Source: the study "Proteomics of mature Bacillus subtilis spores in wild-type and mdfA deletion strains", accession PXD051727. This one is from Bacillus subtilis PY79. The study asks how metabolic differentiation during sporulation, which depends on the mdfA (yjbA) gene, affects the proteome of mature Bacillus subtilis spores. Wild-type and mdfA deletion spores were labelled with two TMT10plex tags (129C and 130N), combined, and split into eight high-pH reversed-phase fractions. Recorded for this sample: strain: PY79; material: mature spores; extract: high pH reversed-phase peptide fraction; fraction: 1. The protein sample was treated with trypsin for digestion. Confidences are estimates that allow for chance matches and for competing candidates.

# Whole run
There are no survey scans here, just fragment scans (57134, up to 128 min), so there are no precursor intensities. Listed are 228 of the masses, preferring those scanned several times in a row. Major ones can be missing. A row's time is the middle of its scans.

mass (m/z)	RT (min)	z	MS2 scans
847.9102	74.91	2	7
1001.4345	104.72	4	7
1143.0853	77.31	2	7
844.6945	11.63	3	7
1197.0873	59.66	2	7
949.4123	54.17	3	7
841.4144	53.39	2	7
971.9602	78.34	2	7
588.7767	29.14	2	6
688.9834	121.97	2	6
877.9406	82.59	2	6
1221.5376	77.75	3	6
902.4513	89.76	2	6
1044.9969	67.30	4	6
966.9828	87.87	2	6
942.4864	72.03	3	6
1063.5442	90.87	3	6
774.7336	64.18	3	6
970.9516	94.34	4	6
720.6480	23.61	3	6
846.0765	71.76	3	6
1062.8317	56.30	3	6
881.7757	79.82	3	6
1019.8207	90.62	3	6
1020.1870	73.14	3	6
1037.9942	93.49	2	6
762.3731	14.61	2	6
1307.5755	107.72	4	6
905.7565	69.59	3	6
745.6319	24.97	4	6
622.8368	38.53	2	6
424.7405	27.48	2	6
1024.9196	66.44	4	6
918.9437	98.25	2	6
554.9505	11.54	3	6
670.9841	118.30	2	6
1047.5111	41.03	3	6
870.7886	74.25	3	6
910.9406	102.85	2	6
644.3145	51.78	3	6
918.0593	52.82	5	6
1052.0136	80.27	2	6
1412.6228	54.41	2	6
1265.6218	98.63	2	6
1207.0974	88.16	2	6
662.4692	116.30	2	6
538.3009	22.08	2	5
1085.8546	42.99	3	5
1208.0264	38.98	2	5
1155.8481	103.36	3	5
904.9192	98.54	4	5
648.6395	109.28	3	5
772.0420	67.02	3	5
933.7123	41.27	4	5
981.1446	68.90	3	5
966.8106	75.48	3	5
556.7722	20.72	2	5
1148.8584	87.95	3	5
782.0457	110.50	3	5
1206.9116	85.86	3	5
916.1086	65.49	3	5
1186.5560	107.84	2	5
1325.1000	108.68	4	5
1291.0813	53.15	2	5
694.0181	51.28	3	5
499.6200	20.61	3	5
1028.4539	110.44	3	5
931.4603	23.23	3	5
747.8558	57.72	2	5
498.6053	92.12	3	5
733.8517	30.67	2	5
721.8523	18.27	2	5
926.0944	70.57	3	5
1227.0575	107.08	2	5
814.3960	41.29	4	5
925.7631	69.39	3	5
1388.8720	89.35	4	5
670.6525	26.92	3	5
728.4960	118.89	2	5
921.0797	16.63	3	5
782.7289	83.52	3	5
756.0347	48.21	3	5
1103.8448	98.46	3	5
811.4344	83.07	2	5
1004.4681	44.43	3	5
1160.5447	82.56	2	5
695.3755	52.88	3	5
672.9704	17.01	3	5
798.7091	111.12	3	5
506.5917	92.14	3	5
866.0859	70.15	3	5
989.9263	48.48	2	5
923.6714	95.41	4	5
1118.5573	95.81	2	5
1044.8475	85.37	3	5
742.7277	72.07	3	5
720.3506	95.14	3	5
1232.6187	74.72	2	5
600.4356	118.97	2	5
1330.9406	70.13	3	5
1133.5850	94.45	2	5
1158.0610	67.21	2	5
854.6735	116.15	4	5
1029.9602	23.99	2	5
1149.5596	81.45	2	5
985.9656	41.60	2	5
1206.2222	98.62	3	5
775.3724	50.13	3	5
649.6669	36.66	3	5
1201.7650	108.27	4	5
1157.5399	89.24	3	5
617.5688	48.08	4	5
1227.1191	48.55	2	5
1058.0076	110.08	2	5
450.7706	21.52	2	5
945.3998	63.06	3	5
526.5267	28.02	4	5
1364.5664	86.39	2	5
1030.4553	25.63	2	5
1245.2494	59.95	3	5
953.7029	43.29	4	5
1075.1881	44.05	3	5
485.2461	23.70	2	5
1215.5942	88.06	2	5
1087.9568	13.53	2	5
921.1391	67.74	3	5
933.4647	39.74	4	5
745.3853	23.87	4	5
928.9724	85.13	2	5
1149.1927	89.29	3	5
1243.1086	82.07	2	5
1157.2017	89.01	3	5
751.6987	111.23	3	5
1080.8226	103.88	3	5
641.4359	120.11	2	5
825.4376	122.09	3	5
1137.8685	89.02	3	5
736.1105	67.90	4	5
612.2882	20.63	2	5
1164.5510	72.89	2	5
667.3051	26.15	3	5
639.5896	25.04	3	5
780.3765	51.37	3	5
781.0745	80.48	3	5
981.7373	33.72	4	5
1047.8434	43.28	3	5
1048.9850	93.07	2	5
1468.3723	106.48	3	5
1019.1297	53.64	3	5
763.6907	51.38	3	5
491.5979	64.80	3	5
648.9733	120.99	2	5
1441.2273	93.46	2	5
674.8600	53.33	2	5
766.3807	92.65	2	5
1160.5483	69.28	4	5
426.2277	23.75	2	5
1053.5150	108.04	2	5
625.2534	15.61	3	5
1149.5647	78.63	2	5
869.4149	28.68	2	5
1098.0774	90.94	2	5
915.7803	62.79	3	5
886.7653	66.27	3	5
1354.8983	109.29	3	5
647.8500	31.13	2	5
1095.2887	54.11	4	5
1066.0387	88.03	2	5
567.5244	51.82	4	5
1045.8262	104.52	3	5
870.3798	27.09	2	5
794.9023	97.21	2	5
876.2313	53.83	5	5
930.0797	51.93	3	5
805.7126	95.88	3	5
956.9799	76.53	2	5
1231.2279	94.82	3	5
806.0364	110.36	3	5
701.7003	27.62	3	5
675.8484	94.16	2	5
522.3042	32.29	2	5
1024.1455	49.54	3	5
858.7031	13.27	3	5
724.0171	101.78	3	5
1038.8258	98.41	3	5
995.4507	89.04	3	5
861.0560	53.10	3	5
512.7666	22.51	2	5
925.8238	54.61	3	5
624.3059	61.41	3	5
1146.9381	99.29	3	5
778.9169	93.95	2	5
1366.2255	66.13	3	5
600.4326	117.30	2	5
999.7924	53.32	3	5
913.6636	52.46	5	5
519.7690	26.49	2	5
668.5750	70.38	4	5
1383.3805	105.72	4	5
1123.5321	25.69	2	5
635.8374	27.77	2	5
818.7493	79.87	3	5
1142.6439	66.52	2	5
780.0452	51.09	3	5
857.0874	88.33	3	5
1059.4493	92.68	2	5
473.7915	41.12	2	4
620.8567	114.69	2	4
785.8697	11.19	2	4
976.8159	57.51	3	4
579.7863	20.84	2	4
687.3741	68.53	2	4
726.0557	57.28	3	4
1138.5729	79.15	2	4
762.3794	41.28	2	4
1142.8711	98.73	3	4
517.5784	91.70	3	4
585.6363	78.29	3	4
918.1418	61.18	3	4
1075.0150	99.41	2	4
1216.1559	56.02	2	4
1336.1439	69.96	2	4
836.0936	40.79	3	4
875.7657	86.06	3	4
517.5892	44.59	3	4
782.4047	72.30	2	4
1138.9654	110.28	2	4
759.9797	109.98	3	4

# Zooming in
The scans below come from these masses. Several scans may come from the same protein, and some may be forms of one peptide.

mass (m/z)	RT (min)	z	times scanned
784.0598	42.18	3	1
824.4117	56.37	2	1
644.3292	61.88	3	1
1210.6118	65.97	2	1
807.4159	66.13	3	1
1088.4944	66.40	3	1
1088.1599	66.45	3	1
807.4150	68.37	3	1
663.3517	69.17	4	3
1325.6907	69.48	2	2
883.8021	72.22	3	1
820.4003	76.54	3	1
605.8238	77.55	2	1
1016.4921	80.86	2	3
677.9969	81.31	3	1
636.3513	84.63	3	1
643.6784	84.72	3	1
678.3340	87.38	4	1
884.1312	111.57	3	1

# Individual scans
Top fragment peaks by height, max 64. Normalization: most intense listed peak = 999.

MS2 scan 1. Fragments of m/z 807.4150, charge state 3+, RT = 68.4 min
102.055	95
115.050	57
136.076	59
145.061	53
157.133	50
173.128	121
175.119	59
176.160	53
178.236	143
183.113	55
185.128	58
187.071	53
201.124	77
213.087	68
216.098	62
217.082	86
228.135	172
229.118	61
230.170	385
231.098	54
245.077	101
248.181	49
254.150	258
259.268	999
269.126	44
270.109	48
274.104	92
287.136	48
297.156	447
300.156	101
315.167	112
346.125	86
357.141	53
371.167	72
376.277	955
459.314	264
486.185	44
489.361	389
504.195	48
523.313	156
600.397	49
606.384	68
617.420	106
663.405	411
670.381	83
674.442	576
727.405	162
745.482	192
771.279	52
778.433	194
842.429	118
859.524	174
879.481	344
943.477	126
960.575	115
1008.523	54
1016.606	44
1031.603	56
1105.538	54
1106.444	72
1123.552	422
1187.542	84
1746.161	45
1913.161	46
Rank 1: SGETEDSTIADIAVATNAGQIK(+229.16) (0.99)
Protein: Enolase (eno, P37869)
What each peak is:
ion	m/z
y1	376.277
y2	489.361
y3	617.420
y4	674.442
y5	745.482
y6	859.524
y7	960.575
y8	1031.603
b2	145.061
b3	274.104
b5	504.195
b11	1106.444
y3-NH3	600.397
b4-H2O	357.141
b5-H2O	486.185
internal-ATN-H2O	269.126
internal-ATN	287.136
internal-IAD	300.156
internal-TED	346.125
internal-NAGQ	371.167
imm E	102.055
cleaved tag	230.170

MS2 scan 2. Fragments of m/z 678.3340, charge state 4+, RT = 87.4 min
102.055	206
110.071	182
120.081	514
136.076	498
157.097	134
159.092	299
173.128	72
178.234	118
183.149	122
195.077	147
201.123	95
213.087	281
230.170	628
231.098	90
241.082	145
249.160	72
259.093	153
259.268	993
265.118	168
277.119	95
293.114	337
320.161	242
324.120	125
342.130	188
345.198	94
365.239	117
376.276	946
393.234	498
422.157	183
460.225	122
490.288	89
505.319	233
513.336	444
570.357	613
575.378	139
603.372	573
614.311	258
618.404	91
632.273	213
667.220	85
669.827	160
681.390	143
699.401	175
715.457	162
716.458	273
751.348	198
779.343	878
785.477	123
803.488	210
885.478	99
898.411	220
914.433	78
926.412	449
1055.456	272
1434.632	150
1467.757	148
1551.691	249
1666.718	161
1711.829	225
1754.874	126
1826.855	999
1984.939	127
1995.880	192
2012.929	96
Rank 1: (+229.16)-YPIISIEDGLDENDWEGHK(+229.16) with a sodium ion in place of a proton (+21.982 Da) (unlocalised) (0.90)
Protein: Enolase (eno, P37869)
What each peak is:
ion	m/z
y1	376.276
y2	513.336
y3	570.357
y4	699.401
y5	885.478
b1	393.234
b2	490.288
b3	603.372
b4	716.458
b5	803.488
b11	1467.757
y4-H2O	681.390
b5-H2O	785.477
a1	365.239
a3	575.378
imm E	102.055
imm H	110.071
imm Y	136.076
imm W	159.092
cleaved tag	230.170

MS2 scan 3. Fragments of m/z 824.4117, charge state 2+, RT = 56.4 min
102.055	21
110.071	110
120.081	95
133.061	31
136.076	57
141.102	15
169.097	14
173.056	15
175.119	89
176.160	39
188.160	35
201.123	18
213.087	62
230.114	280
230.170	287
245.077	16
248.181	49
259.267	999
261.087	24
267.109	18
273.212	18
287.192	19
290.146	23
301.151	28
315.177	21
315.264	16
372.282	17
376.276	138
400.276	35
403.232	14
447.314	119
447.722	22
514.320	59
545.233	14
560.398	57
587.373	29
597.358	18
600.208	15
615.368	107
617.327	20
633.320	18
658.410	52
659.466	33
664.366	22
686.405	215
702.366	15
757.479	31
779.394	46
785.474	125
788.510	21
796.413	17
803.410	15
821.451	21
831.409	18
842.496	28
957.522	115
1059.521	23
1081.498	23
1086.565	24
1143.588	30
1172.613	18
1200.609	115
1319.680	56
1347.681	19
Rank 1: (+229.16)-GLNTAVGDEGGFAPN (0.99)
Protein: Enolase (eno, P37869)
What each peak is:
ion	m/z
y1	133.061
y2	230.114
y3	301.151
b1	287.192
b2	400.276
b3	514.320
b4	615.368
b5	686.405
b6	785.474
b7	842.496
b8	957.522
b9	1086.565
b10	1143.588
b11	1200.609
b12	1347.681
y2-NH3	213.087
y6-NH3	545.233
b4-H2O	597.358
a2	372.282
a4	587.373
a5	658.410
a6	757.479
a11	1172.613
a12	1319.680
imm E	102.055
imm F	120.081
cleaved tag	230.170

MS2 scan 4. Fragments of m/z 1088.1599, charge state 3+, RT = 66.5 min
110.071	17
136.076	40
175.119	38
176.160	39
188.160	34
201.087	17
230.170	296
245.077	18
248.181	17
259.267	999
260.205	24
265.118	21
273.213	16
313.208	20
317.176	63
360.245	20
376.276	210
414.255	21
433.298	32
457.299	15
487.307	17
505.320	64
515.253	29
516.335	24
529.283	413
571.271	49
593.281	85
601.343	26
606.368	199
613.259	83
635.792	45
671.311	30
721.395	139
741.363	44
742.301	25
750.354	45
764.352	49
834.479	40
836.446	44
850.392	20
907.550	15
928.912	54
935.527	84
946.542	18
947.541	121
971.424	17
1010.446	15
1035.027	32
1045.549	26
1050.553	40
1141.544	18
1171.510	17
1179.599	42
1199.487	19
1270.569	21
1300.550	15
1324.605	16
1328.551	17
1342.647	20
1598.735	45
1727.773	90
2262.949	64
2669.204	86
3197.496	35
Rank 1: (+229.16)-M(+15.99)TDPDREDEAWAEEYEDTIDTEK(+229.16) (0.90)
Protein: TPR repeat-containing protein YsoA (ysoA, P94569)
What each peak is:
ion	m/z
y1	376.276
y2	505.320
y3	606.368
y4	721.395
y5	834.479
y6	935.527
y7	1050.553
y8	1179.599
b3	593.281
y2-H2O	487.307
b2-CH4SO	414.255
b3-CH4SO	529.283
b5-CH4SO	741.363
b12-CH4SO	1598.735
b13-CH4SO	1727.773
internal-PDRED	613.259
internal-PDREDE	742.301
imm Y	136.076
cleaved tag	230.170

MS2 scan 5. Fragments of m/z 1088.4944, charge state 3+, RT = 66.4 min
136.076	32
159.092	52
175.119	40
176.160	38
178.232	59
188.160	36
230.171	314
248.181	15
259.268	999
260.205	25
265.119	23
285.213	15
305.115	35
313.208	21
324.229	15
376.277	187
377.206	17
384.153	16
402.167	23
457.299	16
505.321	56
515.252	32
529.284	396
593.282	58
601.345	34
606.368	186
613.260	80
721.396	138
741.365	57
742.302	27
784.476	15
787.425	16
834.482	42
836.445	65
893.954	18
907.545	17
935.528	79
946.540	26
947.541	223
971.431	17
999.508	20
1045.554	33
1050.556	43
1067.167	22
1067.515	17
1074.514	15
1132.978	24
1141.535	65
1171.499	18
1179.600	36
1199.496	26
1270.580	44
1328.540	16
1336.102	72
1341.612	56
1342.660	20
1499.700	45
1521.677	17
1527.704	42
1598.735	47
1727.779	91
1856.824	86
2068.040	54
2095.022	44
Rank 1: (+229.16)-M(+15.99)TDPDREDEAWAEEYEDTIDTEK(+229.16) isolated at M+1 (0.99)
Protein: TPR repeat-containing protein YsoA (ysoA, P94569)
What each peak is:
ion	m/z
y1	376.277
y2	505.321
y3	606.368
y4	721.396
y5	834.482
y6	935.528
y7	1050.556
y8	1179.600
y9	1342.660
b1	377.206
b3	593.282
b3-CH4SO	529.284
b5-CH4SO	741.365
b8-CH4SO	1141.535
b9-CH4SO	1270.580
b10-CH4SO	1341.612
b11-CH4SO	1527.704
b12-CH4SO	1598.735
b13-CH4SO	1727.779
b14-CH4SO	1856.824
internal-PDRED	613.260
internal-PDREDE	742.302
imm Y	136.076
imm W	159.092
cleaved tag	230.171

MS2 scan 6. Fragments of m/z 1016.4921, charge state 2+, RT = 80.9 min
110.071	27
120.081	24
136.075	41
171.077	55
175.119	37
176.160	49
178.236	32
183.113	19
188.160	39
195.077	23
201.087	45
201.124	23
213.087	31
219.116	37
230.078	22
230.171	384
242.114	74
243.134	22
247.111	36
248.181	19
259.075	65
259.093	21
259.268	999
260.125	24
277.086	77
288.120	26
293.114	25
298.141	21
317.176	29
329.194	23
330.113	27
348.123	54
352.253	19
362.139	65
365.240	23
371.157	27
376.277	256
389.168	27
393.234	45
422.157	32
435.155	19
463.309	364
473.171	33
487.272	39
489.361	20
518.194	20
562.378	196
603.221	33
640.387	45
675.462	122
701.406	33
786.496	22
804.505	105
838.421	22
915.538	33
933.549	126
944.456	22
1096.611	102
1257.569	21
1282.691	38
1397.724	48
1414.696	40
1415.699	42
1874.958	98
Rank 1: TSAEM(+15.99)VDWYEELVSK(+229.16) (0.99)
Protein: Enolase (eno, P37869)
What each peak is:
ion	m/z
y1	376.277
y2	463.309
y3	562.378
y4	675.462
y5	804.505
y6	933.549
y7	1096.611
y8	1282.691
y9	1397.724
b3	260.125
b4	389.168
y5-H2O	786.496
y6-H2O	915.538
b2-H2O	171.077
b3-H2O	242.114
b4-H2O	371.157
b5-H2O	518.194
internal-SAE	288.120
internal-AEM(+15.99)-H2O	330.113
internal-AEM(+15.99)	348.123
internal-M(+15.99)VD	362.139
internal-YEE	422.157
internal-SAEM(+15.99)	435.155
imm Y	136.075
cleaved tag	230.171

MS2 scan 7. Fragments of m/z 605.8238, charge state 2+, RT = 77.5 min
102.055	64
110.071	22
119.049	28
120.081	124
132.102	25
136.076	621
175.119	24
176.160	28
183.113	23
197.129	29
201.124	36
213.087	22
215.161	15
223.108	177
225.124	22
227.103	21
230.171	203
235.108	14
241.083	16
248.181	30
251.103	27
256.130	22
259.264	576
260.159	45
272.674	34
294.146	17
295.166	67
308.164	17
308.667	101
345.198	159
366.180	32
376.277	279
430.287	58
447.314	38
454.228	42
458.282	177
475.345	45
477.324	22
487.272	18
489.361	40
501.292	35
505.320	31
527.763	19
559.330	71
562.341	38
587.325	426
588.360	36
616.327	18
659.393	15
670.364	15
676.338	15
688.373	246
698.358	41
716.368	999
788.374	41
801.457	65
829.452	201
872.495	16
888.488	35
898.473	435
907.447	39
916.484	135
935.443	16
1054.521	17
Rank 1: (+229.16)-DIEEISYL (0.99)
Protein: TPR repeat-containing protein YsoA (ysoA, P94569)
What each peak is:
ion	m/z
y1	132.102
y2	295.166
b1	345.198
b2	458.282
b3	587.325
b4	716.368
b5	829.452
b6	916.484
b4-H2O	698.358
b6-H2O	898.473
a2	430.287
a3	559.330
a4	688.373
a5	801.457
a6	888.488
internal-IS-H2O	183.113
internal-IS	201.124
internal-SY-CO	223.108
internal-SY	251.103
imm E	102.055
imm Y	136.076
cleaved tag	230.171

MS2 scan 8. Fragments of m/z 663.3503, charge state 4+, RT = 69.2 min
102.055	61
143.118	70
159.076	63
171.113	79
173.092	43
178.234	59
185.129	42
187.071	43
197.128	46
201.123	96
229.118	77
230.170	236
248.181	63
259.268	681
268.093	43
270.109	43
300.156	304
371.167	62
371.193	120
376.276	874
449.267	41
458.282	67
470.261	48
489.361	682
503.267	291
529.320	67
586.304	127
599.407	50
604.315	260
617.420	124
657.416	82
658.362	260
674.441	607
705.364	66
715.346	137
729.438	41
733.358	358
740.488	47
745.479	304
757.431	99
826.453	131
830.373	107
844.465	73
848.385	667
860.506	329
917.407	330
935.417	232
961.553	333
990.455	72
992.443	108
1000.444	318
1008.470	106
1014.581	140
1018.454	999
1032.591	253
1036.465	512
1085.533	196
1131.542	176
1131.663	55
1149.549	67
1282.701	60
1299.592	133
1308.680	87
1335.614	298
Against scan 1, the neutral mass is about 230.15 Da heavier. The peaks in common include that scan's y1, y2, y3, y4 and y5.
Rank 1: (+229.16)-SGETEDSTIADIAVATN(+0.98)AGQIK(+229.16) (0.99)
Protein: Enolase (eno, P37869)
What each peak is:
ion	m/z
y1	376.276
y2	489.361
y3	617.420
y4	674.441
y5	745.479
y6	860.506
y7	961.553
y8	1032.591
y9	1131.663
b3	503.267
b4	604.315
b5	733.358
b6	848.385
b7	935.417
b8	1036.465
b9	1149.549
b11	1335.614
y3-H2O	599.407
y4-NH3	657.416
y8-H2O	1014.581
b4-H2O	586.304
b5-H2O	715.346
b6-H2O	830.373
b7-H2O	917.407
b8-H2O	1018.454
b9-H2O	1131.542
a5	705.364
a8	1008.470
internal-AV-CO	143.118
internal-GE-CO	159.076
internal-AV	171.113
internal-AT	173.092
internal-IA	185.129
internal-GE	187.071
internal-DI-CO	201.123
internal-DI	229.118
internal-IAD	300.156
internal-ADIA	371.193
imm E	102.055
cleaved tag	230.170

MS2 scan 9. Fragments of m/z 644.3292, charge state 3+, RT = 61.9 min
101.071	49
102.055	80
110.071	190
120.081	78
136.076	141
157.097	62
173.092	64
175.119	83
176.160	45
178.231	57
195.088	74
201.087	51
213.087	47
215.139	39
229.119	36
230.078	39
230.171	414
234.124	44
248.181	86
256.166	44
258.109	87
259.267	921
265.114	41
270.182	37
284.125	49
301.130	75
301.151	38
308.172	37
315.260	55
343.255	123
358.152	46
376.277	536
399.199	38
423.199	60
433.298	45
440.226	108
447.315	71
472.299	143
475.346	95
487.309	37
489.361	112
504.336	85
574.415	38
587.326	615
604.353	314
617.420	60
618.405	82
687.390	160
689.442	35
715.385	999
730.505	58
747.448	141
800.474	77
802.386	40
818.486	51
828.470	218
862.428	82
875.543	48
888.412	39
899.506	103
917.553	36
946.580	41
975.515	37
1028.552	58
Rank 1: (+229.16)-IEDQLAETAQYHGIN (0.99)
Protein: Enolase (eno, P37869)
What each peak is:
ion	m/z
y4	440.226
y7	802.386
b1	343.255
b2	472.299
b3	587.326
b4	715.385
b5	828.470
b6	899.506
b7	1028.552
y2-NH3	229.119
y4-NH3	423.199
a1	315.260
a4	687.390
a5	800.474
internal-TAQ	301.151
internal-HGI	308.172
internal-YHG	358.152
imm Q	101.071
imm E	102.055
imm H	110.071
imm Y	136.076
cleaved tag	230.171

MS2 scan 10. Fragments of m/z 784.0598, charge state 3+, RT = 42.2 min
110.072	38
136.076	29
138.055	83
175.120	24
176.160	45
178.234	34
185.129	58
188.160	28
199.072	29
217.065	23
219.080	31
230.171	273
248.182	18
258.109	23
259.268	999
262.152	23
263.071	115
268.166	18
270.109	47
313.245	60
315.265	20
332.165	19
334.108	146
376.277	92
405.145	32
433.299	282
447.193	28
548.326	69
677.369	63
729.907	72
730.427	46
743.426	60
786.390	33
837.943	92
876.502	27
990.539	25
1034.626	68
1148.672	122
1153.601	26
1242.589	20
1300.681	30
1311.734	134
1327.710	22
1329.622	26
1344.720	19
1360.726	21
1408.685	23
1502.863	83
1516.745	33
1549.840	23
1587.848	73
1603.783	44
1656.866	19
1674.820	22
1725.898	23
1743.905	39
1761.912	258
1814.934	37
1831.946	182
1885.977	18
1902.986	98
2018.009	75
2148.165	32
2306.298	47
Rank 1: LAM(+15.99)DAASSEFYNK(+229.16)EDGK(+229.16) (0.99)
Protein: Enolase (eno, P37869)
What each peak is:
ion	m/z
y1	376.277
y2	433.299
y3	548.326
y4	677.369
y5	1034.626
y6	1148.672
y7	1311.734
y8++	729.907
y9	1587.848
y10++	837.943
y11	1761.912
b2	185.129
b3	332.165
b4	447.193
y10-H2O	1656.866
y11-H2O	1743.905
y12-H2O	1814.934
y13-H2O	1885.977
b3-CH4SO	268.166
internal-DAA	258.109
internal-AM(+15.99)D	334.108
internal-AM(+15.99)DA	405.145
imm Y	136.076
cleaved tag	230.171

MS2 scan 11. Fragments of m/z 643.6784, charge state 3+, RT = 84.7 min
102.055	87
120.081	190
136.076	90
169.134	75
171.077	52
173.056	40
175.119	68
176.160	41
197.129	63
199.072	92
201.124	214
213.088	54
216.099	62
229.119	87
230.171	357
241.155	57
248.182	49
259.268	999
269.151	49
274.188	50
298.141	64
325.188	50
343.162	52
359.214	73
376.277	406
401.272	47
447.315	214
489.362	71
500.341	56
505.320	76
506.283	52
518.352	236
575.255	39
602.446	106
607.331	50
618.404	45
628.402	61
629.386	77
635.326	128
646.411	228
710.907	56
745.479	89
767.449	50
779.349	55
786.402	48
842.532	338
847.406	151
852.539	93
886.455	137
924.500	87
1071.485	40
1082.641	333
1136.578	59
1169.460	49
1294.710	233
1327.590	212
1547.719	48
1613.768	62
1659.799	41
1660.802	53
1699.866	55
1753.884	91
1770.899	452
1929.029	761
Rank 1: (+229.16)-EFEPDTELDLLK(+229.16) plus a sodium ion in place of a proton (+21.982 Da), site not determined (0.90)
Protein: Adenine deaminase (adeC, P39761)
What each peak is:
ion	m/z
y1	376.277
y2	489.362
y3	602.446
y7	1082.641
y9	1294.710
b1	359.214
b2	506.283
b3	635.326
b5	847.406
b9	1327.590
a3	607.331
precursor	1929.029
imm E	102.055
imm F	120.081
cleaved tag	230.171

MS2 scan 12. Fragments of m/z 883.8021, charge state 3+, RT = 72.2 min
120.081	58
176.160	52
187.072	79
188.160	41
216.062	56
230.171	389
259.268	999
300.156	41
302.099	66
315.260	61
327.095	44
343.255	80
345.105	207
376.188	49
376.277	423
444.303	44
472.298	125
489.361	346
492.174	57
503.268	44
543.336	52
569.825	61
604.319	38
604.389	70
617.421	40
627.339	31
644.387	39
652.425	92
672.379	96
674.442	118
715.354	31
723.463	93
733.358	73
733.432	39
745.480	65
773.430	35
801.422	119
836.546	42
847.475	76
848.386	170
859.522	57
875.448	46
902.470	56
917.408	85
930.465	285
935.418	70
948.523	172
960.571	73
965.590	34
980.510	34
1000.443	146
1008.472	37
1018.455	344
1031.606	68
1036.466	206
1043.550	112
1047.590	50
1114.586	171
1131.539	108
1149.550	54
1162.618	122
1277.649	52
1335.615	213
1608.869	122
Relative to scan 1, this peptide measures about 229.16 Da heavier. Recurring here: that scan's y1, y2, y3, y4, y5, y6, y7 and y8. Shifted by that mass: scan 1's b3 to 503.268, b5 to 733.358, b11 to 1335.615.
Rank 1: (+229.16)-SGETEDSTIADIAVATNAGQIK(+229.16) (0.99)
Protein: Enolase (eno, P37869)
What each peak is:
ion	m/z
y1	376.277
y2	489.361
y3	617.421
y4	674.442
y5	745.480
y6	859.522
y7	960.571
y8	1031.606
b3	503.268
b4	604.319
b5	733.358
b6	848.386
b7	935.418
b8	1036.466
b9	1149.550
b11	1335.615
b5-H2O	715.354
b7-H2O	917.408
b8-H2O	1018.455
b9-H2O	1131.539
a8	1008.472
internal-IAD	300.156
cleaved tag	230.171
Apparently also in the isolation window: (+229.16)-LEAEEEIAYIK(+229.16) (2+), giving b2 472.298, b3 543.336, y3 652.425, b4 672.379, y4 723.463, b5 801.422, y5 836.546, b6 930.465, y6 965.590, b7 1043.550, b8 1114.586, b9 1277.649

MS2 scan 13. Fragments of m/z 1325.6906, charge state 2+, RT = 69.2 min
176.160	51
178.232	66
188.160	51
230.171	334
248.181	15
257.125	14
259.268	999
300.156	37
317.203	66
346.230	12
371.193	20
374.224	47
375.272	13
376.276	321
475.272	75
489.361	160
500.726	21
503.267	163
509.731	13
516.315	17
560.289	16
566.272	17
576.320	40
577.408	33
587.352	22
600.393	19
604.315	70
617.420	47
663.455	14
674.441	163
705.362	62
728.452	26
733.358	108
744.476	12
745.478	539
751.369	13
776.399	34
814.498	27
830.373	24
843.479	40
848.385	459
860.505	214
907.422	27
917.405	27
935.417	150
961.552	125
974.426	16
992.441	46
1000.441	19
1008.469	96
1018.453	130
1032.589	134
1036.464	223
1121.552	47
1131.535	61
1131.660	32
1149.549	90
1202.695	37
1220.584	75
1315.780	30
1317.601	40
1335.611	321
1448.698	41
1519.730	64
The same neutral mass as scan 8, in a different charge state and at about the same time. Shared peaks include scan 8's y2, y3, y4, y5, y6, y7, y8 and y9.
Rank 1: (+229.16)-SGETEDSTIADIAVATN(+0.98)AGQIK(+229.16) (0.99)
Protein: Enolase (eno, P37869)
What each peak is:
ion	m/z
y1	376.276
y2	489.361
y3	617.420
y4	674.441
y5	745.478
y6	860.505
y7	961.552
y8	1032.589
y9	1131.660
y10	1202.695
y11	1315.780
b1	317.203
b2	374.224
b3	503.267
b4	604.315
b5	733.358
b6	848.385
b7	935.417
b8	1036.464
b9	1149.549
b10	1220.584
b11	1335.611
b12	1448.698
b13	1519.730
y3-NH3	600.393
y5-NH3	728.452
y6-NH3	843.479
b6-H2O	830.373
b7-H2O	917.405
b8-H2O	1018.453
b9-H2O	1131.535
b11-H2O	1317.601
a2	346.230
a3	475.272
a4	576.320
a5	705.362
a7	907.422
a8	1008.469
a9	1121.552
internal-AGQ	257.125
internal-IAD	300.156
internal-ADIA	371.193
cleaved tag	230.171

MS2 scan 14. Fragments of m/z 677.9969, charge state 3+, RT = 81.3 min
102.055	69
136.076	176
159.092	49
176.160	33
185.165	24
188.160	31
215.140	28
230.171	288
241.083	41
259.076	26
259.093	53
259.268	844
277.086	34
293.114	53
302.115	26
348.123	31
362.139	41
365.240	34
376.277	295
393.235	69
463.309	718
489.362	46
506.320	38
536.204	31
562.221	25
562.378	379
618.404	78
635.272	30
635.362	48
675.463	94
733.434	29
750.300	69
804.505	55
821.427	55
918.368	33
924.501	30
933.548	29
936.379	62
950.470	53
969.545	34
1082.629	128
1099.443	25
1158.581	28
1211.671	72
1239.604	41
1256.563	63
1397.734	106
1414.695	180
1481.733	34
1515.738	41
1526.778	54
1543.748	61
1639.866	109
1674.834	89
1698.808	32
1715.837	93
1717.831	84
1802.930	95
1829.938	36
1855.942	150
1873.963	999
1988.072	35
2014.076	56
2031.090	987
The same neutral mass as scan 6, at another charge and at about the same time. Shared peaks include scan 6's y1, y2, y3, y4, y5 and y6.
Rank 1: TSAEM(+15.99)VDWYEELVSK(+229.16) (0.99)
Protein: Enolase (eno, P37869)
What each peak is:
ion	m/z
y1	376.277
y2	463.309
y3	562.378
y4	675.463
y5	804.505
y6	933.548
b5	536.204
b6	635.272
b7	750.300
b8	936.379
b9	1099.443
b8-H2O	918.368
internal-AEM(+15.99)	348.123
internal-M(+15.99)VD	362.139
imm E	102.055
imm Y	136.076
imm W	159.092
cleaved tag	230.171

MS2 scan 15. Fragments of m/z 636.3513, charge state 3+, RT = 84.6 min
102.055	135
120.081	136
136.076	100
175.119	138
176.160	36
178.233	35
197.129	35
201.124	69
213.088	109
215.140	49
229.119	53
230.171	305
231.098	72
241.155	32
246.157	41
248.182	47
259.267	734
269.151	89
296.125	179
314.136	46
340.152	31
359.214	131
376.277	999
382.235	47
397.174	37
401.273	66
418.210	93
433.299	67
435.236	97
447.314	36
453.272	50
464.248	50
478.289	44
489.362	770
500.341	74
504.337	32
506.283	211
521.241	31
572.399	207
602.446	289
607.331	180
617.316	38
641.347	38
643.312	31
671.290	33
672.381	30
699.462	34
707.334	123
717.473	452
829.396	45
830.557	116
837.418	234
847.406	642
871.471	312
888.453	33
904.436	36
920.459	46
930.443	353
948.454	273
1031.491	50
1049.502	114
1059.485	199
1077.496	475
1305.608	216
Relative to scan 11, the neutral mass is about 21.98 Da lighter. Recurring here: scan 11's b1, b2, b5, y1, y2 and y3. Shifted by that mass: scan 11's b9 to 1305.608.
Rank 1: (+229.16)-EFEPDTELDLLK(+229.16) (0.99)
Protein: Adenine deaminase (adeC, P39761)
What each peak is:
ion	m/z
y1	376.277
y2	489.362
y3	602.446
y4	717.473
y5	830.557
b1	359.214
b2	506.283
b5	847.406
b6	948.454
b7	1077.496
b9	1305.608
y4-H2O	699.462
b3-H2O	617.316
b5-H2O	829.396
b6-H2O	930.443
b7-H2O	1059.485
a2	478.289
a3	607.331
a6	920.459
a7	1049.502
internal-LD-CO	201.124
internal-PD	213.088
internal-LD	229.119
internal-TE	231.098
internal-PDT-H2O	296.125
internal-PDT	314.136
internal-PDTELD	671.290
imm E	102.055
imm F	120.081
cleaved tag	230.171

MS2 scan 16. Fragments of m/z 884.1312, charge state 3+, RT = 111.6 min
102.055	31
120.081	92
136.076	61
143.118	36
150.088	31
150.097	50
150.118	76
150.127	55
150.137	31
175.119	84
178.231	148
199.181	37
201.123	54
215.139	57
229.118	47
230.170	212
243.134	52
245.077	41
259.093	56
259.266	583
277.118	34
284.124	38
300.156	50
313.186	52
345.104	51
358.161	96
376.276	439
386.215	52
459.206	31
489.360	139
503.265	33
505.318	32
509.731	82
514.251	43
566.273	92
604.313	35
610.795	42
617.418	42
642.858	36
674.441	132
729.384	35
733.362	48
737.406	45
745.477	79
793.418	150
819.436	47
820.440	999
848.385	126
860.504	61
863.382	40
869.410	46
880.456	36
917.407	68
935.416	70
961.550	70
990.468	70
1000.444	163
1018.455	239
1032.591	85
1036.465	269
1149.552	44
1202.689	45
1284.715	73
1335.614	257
Same neutral mass as scan 8, at another charge, but 42 min later. The peaks in common include that scan's y1, y2, y3, y4, y5, y6, y7 and y8.
Rank 1: (+229.16)-SGETEDSTIADIAVATN(+0.98)AGQIK(+229.16) (0.99)
Protein: Enolase (eno, P37869)
What each peak is:
ion	m/z
y1	376.276
y2	489.360
y3	617.418
y4	674.441
y5	745.477
y6	860.504
y7	961.550
y8	1032.591
y10	1202.689
b3	503.265
b4	604.313
b5	733.362
b6	848.385
b7	935.416
b8	1036.465
b9	1149.552
b11	1335.614
b7-H2O	917.407
b8-H2O	1018.455
internal-IAD	300.156
imm E	102.055
cleaved tag	230.170

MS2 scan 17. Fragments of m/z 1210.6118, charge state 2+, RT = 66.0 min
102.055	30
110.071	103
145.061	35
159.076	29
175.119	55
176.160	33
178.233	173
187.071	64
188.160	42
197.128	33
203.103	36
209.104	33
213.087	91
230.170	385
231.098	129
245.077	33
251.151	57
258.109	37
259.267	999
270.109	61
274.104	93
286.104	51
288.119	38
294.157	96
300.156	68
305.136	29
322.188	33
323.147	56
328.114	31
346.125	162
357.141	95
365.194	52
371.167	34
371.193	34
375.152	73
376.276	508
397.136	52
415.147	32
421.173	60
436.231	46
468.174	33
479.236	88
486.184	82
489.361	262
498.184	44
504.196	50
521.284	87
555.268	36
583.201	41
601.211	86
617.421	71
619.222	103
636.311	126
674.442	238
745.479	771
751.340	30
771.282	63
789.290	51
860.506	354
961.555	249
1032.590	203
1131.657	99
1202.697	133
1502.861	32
The same neutral mass as scan 1, at another charge, but 2 min earlier. The peaks in common include scan 1's b2, b3, b5, y1, y2, y3, y4 and y5.
Rank 1: SGETEDSTIADIAVATNAGQIK(+229.16) (0.90)
Protein: Enolase (eno, P37869)
What each peak is:
ion	m/z
y1	376.276
y2	489.361
y3	617.421
y4	674.442
y5	745.479
b2	145.061
b3	274.104
b4	375.152
b5	504.196
b6	619.222
b4-H2O	357.141
b5-H2O	486.184
b6-H2O	601.211
b8-H2O	789.290
internal-GET-H2O	270.109
internal-GET	288.119
internal-IAD	300.156
internal-TED-H2O	328.114
internal-TED	346.125
internal-NAGQ	371.167
internal-ADIA	371.193
imm E	102.055
cleaved tag	230.170

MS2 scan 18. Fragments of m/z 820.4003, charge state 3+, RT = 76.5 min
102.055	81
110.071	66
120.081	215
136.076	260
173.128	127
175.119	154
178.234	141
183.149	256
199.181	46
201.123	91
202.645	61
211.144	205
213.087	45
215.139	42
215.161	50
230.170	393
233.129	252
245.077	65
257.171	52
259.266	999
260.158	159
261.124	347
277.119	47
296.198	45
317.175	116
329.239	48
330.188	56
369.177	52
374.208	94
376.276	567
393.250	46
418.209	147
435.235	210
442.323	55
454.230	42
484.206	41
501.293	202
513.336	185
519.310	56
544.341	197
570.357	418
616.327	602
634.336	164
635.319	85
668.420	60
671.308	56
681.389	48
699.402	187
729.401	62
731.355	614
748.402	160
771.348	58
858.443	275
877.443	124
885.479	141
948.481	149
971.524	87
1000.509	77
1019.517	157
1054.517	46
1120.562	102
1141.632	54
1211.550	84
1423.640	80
Relative to scan 2, this peptide measures about 251.13 Da lighter. Recurring here: scan 2's y1, y2, y3, y4 and y5.
Rank 1: YPIISIEDGLDENDWEGHK(+229.16) (0.90)
Protein: Enolase (eno, P37869)
What each peak is:
ion	m/z
y1	376.276
y2	513.336
y2++	257.171
y3	570.357
y4	699.402
y5	885.479
y6	1000.509
b2	261.124
b3	374.208
y4-H2O	681.389
a2	233.129
imm E	102.055
imm H	110.071
imm Y	136.076
cleaved tag	230.170

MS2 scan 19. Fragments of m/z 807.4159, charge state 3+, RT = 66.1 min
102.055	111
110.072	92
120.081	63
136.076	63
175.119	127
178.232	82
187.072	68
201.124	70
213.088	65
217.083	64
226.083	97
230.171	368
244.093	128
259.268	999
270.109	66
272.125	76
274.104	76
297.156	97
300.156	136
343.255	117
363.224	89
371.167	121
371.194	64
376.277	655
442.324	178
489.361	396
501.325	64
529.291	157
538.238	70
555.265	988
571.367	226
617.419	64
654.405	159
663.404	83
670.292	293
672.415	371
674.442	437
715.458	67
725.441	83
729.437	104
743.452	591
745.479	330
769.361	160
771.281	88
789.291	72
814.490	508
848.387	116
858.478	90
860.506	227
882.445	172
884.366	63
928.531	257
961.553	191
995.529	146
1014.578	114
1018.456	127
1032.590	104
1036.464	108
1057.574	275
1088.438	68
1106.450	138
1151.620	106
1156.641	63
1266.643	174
Same precursor as scan 1, but 2 min earlier. The peaks in common include scan 1's b3, b11, y1, y2, y3, y4 and y5.
Rank 1: SGETEDSTIADIAVATNAGQIK(+229.16) (0.90)
Protein: Enolase (eno, P37869)
What each peak is:
ion	m/z
y1	376.277
y2	489.361
y3	617.419
y4	674.442
y5	745.479
b3	274.104
b11	1106.450
y8-NH3	1014.578
b8-H2O	789.291
b11-H2O	1088.438
imm E	102.055
cleaved tag	230.171

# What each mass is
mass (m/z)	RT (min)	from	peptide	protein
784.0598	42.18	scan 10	LAM(+15.99)DAASSEFYNK(+229.16)EDGK(+229.16)	eno
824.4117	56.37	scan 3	(+229.16)-GLNTAVGDEGGFAPN	eno
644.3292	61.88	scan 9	(+229.16)-IEDQLAETAQYHGIN	eno
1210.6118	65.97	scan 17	SGETEDSTIADIAVATNAGQIK(+229.16)	eno
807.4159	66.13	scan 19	SGETEDSTIADIAVATNAGQIK(+229.16)	eno
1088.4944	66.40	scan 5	(+229.16)-M(+15.99)TDPDREDEAWAEEYEDTIDTEK(+229.16) isolated at M+1	ysoA
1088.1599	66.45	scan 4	(+229.16)-M(+15.99)TDPDREDEAWAEEYEDTIDTEK(+229.16)	ysoA
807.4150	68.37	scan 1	SGETEDSTIADIAVATNAGQIK(+229.16)	eno
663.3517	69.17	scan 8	(+229.16)-SGETEDSTIADIAVATN(+0.98)AGQIK(+229.16)	eno
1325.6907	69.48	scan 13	(+229.16)-SGETEDSTIADIAVATN(+0.98)AGQIK(+229.16)	eno
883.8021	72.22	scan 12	(+229.16)-SGETEDSTIADIAVATNAGQIK(+229.16)	eno
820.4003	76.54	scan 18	YPIISIEDGLDENDWEGHK(+229.16)	eno
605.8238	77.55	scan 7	(+229.16)-DIEEISYL	ysoA
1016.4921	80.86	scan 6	TSAEM(+15.99)VDWYEELVSK(+229.16)	eno
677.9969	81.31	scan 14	TSAEM(+15.99)VDWYEELVSK(+229.16)	eno
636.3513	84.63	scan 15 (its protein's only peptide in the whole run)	(+229.16)-EFEPDTELDLLK(+229.16)	adeC (rests on one peptide)
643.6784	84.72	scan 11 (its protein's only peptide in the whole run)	(+229.16)-EFEPDTELDLLK(+229.16) and a sodium ion in place of a proton (+21.982 Da), position not fixed by the fragments	adeC (rests on one peptide)
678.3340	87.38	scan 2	(+229.16)-YPIISIEDGLDENDWEGHK(+229.16) plus a sodium ion in place of a proton (+21.982 Da), site not determined	eno
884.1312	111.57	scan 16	(+229.16)-SGETEDSTIADIAVATN(+0.98)AGQIK(+229.16)	eno

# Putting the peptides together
- Scans 1, 2, 3, 6, 8, 9, 10, 12, 13, 14, 16, 17, 18 and 19: 6 peptides of Enolase (eno, P37869). These scans cover residues 197-211, 239-255, 266-299, 369-390 and 409-423 of its 430 residues.
- Scans 4, 5 and 7: 2 peptides of TPR repeat-containing protein YsoA (ysoA, P94569). These scans cover residues 136-158 and 327-334 of its 334 residues.